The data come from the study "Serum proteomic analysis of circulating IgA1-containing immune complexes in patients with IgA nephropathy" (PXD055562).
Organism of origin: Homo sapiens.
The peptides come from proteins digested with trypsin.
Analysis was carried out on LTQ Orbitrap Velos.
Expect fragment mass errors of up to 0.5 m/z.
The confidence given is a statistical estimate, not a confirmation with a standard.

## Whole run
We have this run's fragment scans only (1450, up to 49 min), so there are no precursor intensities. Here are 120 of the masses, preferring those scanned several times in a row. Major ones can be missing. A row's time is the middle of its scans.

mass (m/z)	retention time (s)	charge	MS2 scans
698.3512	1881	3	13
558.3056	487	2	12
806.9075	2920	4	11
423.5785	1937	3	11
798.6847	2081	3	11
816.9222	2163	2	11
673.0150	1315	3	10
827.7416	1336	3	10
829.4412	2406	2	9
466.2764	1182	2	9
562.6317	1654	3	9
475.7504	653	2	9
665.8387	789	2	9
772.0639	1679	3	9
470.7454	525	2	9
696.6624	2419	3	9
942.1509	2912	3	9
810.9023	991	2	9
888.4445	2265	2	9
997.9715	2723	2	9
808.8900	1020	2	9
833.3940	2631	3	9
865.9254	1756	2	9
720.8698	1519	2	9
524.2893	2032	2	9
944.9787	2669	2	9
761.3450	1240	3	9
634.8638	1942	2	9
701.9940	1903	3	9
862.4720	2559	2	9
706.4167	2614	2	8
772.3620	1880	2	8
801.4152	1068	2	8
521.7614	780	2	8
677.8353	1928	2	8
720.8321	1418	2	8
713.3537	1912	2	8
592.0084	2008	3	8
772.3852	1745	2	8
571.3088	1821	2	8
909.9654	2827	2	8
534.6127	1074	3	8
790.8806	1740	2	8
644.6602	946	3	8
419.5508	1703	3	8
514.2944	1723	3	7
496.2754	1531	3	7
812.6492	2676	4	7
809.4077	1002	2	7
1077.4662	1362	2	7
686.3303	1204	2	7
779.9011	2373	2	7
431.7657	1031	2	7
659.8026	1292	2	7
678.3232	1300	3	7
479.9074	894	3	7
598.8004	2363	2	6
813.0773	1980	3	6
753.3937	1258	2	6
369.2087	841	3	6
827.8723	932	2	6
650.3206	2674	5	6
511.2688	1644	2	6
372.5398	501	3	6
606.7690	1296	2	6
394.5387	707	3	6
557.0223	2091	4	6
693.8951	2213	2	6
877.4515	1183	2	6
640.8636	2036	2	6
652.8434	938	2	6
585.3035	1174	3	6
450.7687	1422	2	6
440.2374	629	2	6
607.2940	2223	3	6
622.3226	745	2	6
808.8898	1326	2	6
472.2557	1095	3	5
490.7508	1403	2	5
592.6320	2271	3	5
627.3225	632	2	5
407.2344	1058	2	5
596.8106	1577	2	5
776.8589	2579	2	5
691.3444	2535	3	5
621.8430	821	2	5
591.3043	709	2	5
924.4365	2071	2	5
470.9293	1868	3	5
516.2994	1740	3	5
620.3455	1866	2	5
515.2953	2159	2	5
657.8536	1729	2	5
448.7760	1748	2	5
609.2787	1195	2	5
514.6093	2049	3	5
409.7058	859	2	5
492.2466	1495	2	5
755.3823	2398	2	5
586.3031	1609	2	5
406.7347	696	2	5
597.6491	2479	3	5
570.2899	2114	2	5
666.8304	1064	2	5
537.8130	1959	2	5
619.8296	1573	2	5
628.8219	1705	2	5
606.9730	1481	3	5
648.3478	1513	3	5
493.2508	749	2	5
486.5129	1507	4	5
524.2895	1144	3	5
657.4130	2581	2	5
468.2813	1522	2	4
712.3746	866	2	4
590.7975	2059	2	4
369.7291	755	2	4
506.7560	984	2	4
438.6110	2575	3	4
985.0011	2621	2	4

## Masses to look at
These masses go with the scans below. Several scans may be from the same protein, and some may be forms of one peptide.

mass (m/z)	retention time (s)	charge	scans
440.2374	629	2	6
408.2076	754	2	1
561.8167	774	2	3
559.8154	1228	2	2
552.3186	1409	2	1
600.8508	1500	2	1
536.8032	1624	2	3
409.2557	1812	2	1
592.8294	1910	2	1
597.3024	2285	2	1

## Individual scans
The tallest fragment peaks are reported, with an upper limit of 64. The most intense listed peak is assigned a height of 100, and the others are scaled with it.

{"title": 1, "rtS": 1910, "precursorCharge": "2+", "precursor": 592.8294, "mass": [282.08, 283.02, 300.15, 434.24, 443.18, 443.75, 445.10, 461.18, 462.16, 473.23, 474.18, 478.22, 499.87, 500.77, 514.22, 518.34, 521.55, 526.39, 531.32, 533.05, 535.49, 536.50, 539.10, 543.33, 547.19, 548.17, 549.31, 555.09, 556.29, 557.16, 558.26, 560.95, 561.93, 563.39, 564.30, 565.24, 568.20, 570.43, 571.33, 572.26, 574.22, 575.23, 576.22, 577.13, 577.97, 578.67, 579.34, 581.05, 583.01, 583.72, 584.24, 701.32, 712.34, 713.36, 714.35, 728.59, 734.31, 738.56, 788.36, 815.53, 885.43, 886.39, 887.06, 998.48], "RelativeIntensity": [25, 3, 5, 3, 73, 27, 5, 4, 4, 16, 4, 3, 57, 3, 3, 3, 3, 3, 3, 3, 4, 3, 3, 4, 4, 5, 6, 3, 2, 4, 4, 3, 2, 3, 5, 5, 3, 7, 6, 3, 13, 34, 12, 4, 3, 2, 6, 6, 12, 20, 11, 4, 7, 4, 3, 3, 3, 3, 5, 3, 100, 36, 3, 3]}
Peaks accounted for: 282.08 = b3-18, 300.15 = b3, 443.18 = y9^2, 473.23 = y5, 474.18 = y5 M+1, 499.87 = y10^2, 579.34 = b6-18, 583.72 = parent-18^2, 701.32 = y7, 712.34 = b7, 788.36 = y8, 885.43 = y9, 886.39 = y9 M+1, 998.48 = y10
ID: VSLPSLDPASAK
Estimated confidence: secure
Other candidates: -
Protein: Apolipoprotein B-100 (APOB, P04114)

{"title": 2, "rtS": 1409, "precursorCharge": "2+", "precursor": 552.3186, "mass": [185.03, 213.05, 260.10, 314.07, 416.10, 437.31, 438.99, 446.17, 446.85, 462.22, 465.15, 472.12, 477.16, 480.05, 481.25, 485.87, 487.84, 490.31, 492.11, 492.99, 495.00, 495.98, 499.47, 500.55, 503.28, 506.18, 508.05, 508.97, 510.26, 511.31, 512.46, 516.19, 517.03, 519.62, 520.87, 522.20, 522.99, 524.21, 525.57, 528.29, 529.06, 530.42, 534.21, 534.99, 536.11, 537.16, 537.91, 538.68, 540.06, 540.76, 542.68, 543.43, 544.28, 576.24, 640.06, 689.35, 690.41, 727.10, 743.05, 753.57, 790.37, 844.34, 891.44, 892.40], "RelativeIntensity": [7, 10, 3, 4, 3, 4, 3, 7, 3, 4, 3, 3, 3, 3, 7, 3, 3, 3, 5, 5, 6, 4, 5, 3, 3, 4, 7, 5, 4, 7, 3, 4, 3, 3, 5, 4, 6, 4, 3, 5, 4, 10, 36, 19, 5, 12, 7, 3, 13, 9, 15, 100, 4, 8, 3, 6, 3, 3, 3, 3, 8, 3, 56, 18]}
Peaks accounted for: 185.03 = a2, 213.05 = b2, 260.10 = y2, 314.07 = b3, 462.22 = y4, 510.26 = b5-18, 528.29 = b5, 543.43 = parent-18^2, 576.24 = y5, 689.35 = y6, 690.41 = y6 M+1, 790.37 = y7, 844.34 = b8, 891.44 = y8, 892.40 = y8 M+1
ID: LVTTLNSDLK
Estimated confidence: secure
Other candidates: -
Protein: Apolipoprotein B-100 (APOB, P04114)

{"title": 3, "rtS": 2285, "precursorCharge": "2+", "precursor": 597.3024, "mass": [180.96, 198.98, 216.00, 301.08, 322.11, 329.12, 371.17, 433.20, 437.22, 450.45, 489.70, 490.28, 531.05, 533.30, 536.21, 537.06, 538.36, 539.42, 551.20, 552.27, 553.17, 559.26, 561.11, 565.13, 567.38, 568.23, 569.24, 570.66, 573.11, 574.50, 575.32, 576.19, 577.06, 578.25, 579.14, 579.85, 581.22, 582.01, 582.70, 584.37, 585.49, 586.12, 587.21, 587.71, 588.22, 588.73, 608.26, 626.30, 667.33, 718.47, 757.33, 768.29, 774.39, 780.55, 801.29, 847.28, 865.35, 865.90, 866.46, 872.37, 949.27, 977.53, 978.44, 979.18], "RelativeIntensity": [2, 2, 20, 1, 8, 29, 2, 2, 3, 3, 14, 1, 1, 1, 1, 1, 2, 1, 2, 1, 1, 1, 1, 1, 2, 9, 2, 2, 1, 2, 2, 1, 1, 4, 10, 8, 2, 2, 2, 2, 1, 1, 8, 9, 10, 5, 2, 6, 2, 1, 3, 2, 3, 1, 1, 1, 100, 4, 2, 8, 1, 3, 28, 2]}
Peaks accounted for: 216.00 = b2, 322.11 = y2, 329.12 = b3, 433.20 = y7^2, 437.22 = y3, 489.70 = y8^2, 568.23 = y4, 569.24 = y4 M+1, 588.22 = parent-18^2, 626.30 = b6, 757.33 = b7, 865.35 = y7, 872.37 = b8, 978.44 = y8
ID: SQLPTVMDFR
Estimated confidence: secure
Other candidates: -
Protein: Apolipoprotein B-100 (APOB, P04114)

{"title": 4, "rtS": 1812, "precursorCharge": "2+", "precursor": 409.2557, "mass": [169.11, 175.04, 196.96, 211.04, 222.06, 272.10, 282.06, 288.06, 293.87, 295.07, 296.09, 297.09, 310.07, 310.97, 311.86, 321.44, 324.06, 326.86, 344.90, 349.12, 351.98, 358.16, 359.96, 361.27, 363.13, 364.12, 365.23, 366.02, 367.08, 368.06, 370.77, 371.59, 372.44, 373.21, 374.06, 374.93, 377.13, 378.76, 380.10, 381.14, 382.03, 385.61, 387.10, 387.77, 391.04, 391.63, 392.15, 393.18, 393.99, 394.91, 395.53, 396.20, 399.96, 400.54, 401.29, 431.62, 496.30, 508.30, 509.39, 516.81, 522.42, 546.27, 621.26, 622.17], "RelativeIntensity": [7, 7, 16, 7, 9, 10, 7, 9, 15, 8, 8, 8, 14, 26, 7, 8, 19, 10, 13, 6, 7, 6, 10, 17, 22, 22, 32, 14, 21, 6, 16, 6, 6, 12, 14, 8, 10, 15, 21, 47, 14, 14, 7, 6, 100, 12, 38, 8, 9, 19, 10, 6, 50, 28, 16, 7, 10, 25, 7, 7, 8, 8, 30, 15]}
Peaks accounted for: 169.11 = a2, 175.04 = y1, 196.96 = b2, 272.10 = y2, 282.06 = a3, 310.07 = b3, 399.96 = parent-18^2, 508.30 = y4, 509.39 = y4 M+1, 546.27 = b5, 621.26 = y5, 622.17 = y5 M+1
ID: PVLHVPR
Estimated confidence: probable
Other candidates: -
Protein: Apolipoprotein B-100 (APOB, P04114)

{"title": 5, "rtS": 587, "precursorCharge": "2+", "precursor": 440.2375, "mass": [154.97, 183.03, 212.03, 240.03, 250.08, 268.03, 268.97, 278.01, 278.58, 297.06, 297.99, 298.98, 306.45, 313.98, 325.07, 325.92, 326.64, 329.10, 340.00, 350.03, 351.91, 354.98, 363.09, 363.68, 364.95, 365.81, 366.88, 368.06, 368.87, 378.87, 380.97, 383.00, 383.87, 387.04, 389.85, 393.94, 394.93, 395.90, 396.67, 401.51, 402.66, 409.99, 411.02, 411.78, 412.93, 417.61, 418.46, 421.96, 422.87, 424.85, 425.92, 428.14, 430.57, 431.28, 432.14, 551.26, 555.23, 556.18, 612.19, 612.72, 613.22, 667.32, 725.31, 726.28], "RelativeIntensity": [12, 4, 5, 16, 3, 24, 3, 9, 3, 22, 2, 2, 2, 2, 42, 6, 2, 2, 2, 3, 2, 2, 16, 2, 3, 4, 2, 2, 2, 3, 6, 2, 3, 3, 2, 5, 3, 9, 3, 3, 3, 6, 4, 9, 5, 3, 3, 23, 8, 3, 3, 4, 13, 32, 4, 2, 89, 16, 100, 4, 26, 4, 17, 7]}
Peaks accounted for: 154.97 = b2, 240.03 = a3, 250.08 = b3-18, 268.03 = b3, 278.01 = y5^2, 297.06 = a4, 325.07 = b4, 363.09 = y7^2, 411.78 = y8^2, 431.28 = parent-18^2, 555.23 = y5, 556.18 = y5 M+1, 612.19 = y6, 725.31 = y7, 726.28 = y7 M+1
ID: GPIGPPGER
Estimated confidence: secure
Other candidates: -
Protein: Collagen alpha-1(II) chain (COL2A1, P02458)

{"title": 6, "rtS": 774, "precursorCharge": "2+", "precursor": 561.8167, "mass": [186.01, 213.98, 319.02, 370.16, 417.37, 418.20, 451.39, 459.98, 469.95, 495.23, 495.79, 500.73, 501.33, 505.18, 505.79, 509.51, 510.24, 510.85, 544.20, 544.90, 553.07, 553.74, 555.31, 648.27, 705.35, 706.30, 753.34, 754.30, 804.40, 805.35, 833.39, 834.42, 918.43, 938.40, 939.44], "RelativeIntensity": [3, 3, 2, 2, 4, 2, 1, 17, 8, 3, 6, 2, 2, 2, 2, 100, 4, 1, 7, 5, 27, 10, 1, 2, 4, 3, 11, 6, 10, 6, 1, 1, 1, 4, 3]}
Peaks accounted for: no ion series assigned
ID: unassigned

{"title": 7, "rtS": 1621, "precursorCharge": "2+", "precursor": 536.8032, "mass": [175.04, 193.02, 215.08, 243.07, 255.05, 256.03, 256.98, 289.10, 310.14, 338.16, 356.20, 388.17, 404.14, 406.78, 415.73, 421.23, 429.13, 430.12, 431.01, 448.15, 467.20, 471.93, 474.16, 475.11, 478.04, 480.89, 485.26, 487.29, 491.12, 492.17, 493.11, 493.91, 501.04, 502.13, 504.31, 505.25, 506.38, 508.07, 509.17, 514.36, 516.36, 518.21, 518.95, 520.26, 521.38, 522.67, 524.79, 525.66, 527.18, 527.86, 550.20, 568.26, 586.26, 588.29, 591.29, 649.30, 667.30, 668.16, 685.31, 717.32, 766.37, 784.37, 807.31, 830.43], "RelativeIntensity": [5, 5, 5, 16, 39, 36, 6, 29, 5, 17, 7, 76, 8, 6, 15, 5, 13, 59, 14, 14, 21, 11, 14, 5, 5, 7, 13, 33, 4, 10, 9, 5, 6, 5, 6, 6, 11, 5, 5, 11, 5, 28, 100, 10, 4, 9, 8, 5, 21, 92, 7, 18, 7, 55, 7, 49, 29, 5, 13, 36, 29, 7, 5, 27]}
Peaks accounted for: 175.04 = y1, 215.08 = a2, 243.07 = b2, 289.10 = y2, 338.16 = b3-18, 356.20 = b3, 388.17 = y3, 415.73 = y7^2, 467.20 = b4-18, 485.26 = b4, 487.29 = y4, 527.86 = parent-18^2, 568.26 = b5-18, 586.26 = b5, 588.29 = y5, 667.30 = b6-18, 668.16 = b6-18 M+1, 685.31 = b6, 717.32 = y6, 766.37 = b7-18, 784.37 = b7, 830.43 = y7
ID: ELLETVVNR
Estimated confidence: secure
Other candidates: -
Protein: Apolipoprotein C-IV (APOC4, P55056)

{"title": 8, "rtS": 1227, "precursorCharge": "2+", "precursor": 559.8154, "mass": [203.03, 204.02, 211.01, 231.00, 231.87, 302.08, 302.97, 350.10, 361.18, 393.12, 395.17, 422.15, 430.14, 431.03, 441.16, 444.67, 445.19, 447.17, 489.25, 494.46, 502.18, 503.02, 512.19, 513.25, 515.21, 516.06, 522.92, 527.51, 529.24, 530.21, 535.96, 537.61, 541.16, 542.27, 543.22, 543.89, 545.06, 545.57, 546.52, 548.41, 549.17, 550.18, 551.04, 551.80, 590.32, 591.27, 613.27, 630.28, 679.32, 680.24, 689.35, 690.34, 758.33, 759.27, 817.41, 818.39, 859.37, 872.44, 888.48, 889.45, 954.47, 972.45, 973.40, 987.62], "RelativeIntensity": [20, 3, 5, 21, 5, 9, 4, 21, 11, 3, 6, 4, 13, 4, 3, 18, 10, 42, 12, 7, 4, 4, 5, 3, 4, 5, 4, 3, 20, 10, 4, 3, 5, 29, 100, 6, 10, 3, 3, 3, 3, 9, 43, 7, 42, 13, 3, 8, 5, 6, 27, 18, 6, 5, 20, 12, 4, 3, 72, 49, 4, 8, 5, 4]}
Peaks accounted for: 203.03 = a2, 231.00 = b2, 302.08 = b3, 361.18 = y3, 430.14 = b4, 431.03 = b4 M+1, 444.67 = y8^2, 489.25 = y4, 512.19 = b5-17, 529.24 = b5, 551.04 = parent-18^2, 590.32 = y5, 591.27 = y5 M+1, 613.27 = b6-17, 630.28 = b6, 689.35 = y6, 758.33 = b7, 817.41 = y7, 818.39 = y7 M+1, 859.37 = b8, 888.48 = y8, 889.45 = y8 M+1, 954.47 = b9-18, 972.45 = b9, 973.40 = b9 M+1, 987.62 = y9
ID: MVAQVTQTLK
Estimated confidence: secure
Other candidates: -
Protein: Apolipoprotein B-100 (APOB, P04114)

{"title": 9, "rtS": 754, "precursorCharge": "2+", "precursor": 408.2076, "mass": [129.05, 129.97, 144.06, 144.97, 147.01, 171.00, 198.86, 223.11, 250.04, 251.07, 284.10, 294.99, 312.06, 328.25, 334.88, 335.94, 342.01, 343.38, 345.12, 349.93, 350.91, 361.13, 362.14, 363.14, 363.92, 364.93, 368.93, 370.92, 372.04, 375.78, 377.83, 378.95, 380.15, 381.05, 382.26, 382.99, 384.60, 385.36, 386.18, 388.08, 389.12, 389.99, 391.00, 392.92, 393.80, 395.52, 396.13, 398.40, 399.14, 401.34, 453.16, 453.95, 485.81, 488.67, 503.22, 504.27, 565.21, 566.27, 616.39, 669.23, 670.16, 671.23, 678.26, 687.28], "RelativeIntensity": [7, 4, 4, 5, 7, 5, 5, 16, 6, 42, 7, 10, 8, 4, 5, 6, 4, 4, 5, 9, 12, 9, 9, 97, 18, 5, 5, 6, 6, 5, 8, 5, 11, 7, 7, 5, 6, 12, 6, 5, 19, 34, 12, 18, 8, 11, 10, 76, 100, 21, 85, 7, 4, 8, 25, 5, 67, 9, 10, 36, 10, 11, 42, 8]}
Peaks accounted for: 129.05 = y1-18, 147.01 = y1, 223.11 = a2, 250.04 = y2, 251.07 = b2, 345.12 = y3-18, 363.14 = y3, 399.14 = parent-18^2, 453.16 = b4, 565.21 = y5, 669.23 = b6, 670.16 = b6 M+1, 678.26 = y6
ID: HLSDLCK
Estimated confidence: probable
Other candidates: -
Protein: Immunoglobulin J chain (JCHAIN, P01591)

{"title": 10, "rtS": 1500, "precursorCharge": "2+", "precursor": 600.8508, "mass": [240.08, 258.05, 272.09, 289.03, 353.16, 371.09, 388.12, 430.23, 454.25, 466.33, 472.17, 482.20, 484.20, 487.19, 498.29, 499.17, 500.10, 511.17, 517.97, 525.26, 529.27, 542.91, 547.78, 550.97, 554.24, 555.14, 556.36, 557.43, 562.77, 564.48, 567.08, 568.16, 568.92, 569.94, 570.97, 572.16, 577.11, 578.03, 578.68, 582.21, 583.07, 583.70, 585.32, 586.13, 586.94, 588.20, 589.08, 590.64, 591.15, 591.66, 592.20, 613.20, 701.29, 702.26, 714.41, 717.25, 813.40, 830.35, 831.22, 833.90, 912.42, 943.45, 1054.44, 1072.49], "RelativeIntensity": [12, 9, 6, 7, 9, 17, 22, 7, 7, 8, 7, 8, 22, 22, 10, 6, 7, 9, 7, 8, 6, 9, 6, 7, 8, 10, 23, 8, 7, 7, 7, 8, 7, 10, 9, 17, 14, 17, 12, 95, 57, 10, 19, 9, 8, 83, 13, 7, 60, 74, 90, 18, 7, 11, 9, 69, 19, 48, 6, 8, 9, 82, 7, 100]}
Compared with scan 7, the neutral mass is about 128.10 Da heavier. Shared peaks include scan 7's y2, y3, y4, y5, y6 and y7. Shifted by that mass: scan 7's b2 to 371.09 (b3 here), b3 to 484.20 (b4 here), b4 to 613.20 (b5 here), b5 to 714.41 (b6 here), b6 to 813.40 (b7 here).
Peaks accounted for: 240.08 = b2-18, 258.05 = b2, 272.09 = y2-17, 289.03 = y2, 353.16 = b3-18, 371.09 = b3, 388.12 = y3, 466.33 = b4-18, 472.17 = y8^2, 484.20 = b4, 487.19 = y4, 588.20 = y5, 589.08 = y5 M+1, 592.20 = parent-18^2, 613.20 = b5, 714.41 = b6, 717.25 = y6, 813.40 = b7, 830.35 = y7, 831.22 = y7 M+1, 912.42 = b8, 943.45 = y8, 1054.44 = y9-18, 1072.49 = y9
ID: KELLETVVNR
Estimated confidence: secure
Other candidates: -
Protein: Apolipoprotein C-IV (APOC4, P55056)

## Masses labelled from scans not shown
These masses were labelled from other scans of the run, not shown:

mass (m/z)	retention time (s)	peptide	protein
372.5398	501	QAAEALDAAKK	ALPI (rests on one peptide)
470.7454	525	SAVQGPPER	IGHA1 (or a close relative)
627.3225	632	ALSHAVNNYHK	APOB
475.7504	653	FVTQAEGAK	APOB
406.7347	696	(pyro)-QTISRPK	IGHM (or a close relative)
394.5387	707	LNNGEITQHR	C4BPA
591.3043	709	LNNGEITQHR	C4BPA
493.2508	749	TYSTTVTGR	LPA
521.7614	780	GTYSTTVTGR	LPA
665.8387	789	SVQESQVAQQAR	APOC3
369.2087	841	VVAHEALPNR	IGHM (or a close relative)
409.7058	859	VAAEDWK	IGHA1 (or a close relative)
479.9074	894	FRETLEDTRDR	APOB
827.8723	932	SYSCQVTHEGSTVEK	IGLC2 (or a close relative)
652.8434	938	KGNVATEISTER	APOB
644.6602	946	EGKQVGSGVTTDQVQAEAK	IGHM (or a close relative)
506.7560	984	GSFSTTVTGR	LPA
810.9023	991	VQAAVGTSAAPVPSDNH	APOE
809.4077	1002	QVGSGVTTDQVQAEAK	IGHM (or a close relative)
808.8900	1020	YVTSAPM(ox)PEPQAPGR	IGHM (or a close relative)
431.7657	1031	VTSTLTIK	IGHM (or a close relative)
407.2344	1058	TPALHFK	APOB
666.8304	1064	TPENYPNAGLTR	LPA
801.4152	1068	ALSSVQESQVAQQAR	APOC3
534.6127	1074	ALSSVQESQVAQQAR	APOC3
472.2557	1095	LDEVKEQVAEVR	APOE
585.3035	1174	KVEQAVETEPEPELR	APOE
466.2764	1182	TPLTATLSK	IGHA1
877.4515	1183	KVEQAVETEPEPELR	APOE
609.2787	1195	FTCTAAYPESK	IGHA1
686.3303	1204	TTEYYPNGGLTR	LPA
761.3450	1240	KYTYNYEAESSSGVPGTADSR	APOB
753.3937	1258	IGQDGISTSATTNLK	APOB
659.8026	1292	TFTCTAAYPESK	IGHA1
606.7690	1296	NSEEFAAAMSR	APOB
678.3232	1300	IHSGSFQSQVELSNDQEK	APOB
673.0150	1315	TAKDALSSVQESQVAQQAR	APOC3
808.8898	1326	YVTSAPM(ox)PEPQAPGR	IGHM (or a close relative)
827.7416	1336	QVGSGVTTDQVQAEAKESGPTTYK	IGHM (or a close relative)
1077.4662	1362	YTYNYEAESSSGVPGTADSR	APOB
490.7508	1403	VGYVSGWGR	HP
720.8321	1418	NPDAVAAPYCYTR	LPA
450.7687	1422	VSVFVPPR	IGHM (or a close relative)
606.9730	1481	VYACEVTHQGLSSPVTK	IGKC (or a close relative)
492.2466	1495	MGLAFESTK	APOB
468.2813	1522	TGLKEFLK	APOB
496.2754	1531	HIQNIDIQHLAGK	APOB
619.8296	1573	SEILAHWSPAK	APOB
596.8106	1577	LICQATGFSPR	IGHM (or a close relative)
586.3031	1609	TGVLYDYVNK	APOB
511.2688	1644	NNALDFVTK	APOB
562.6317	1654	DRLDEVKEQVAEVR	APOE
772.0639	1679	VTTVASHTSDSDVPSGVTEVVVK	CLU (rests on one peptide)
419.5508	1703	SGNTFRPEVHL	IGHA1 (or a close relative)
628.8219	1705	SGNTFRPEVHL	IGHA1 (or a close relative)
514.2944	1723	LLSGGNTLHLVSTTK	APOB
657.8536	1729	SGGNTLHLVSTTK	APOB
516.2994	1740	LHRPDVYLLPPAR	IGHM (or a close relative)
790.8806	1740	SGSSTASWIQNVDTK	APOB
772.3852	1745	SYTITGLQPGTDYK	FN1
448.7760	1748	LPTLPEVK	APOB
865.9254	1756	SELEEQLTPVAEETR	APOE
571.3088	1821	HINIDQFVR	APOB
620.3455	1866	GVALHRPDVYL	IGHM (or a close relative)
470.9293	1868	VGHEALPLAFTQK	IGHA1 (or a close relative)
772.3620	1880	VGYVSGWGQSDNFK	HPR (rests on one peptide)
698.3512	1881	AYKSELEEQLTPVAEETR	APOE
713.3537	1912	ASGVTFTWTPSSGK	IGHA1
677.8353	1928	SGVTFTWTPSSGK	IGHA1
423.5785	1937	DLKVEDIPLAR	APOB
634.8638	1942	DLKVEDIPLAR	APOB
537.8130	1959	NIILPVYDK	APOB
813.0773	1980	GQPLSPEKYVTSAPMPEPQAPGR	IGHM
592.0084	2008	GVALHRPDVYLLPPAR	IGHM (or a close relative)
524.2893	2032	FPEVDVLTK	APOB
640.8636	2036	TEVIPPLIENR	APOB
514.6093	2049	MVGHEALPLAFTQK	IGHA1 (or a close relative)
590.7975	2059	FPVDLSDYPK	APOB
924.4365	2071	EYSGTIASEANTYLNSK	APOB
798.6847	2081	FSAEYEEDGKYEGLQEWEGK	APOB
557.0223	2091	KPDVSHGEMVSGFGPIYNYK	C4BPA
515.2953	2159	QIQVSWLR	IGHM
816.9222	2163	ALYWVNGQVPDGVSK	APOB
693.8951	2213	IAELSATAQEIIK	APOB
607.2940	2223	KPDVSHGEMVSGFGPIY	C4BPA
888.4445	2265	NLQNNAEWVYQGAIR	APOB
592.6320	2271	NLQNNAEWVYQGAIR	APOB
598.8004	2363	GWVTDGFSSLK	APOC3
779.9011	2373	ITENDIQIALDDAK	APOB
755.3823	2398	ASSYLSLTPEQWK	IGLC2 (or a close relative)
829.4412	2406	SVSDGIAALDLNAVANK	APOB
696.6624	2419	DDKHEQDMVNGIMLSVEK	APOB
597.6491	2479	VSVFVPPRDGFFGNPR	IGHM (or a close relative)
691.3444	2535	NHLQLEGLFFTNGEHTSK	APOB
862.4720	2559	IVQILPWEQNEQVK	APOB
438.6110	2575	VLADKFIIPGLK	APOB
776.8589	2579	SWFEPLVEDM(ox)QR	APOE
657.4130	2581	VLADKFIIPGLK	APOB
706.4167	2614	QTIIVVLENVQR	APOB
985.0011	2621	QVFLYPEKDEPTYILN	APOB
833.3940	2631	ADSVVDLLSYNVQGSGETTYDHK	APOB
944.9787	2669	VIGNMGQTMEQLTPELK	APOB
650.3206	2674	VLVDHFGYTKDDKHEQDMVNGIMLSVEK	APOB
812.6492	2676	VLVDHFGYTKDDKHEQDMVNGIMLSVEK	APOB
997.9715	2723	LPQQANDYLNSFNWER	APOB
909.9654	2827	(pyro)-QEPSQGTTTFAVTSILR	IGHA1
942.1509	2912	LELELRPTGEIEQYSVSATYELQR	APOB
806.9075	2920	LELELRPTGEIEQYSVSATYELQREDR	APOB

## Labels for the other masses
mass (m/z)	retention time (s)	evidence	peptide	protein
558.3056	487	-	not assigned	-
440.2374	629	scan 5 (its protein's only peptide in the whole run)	GPIGPPGER	COL2A1 (rests on one peptide)
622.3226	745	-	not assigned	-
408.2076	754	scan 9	HLSDLCK	JCHAIN
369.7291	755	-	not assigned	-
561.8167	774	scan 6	not assigned	-
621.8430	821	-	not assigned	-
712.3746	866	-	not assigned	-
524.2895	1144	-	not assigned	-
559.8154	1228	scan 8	MVAQVTQTLK	APOB
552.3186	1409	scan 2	LVTTLNSDLK	APOB
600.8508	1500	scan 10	KELLETVVNR	APOC4
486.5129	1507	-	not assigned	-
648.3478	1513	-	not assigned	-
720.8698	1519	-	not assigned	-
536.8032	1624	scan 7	ELLETVVNR	APOC4
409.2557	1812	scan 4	PVLHVPR	APOB
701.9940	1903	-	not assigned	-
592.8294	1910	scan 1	VSLPSLDPASAK	APOB
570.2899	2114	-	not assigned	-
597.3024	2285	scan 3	SQLPTVMDFR	APOB

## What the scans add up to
- Scans 1, 2, 3, 4 and 8: 5 peptides of Apolipoprotein B-100 (APOB, P04114). These scans cover residues 278-287, 622-631, 643-654, 1793-1802 and 3305-3311 of its 4563 residues.
- Scans 7 and 10: 2 peptides of Apolipoprotein C-IV (APOC4, P55056). These scans cover residues 55-64 of its 127 residues.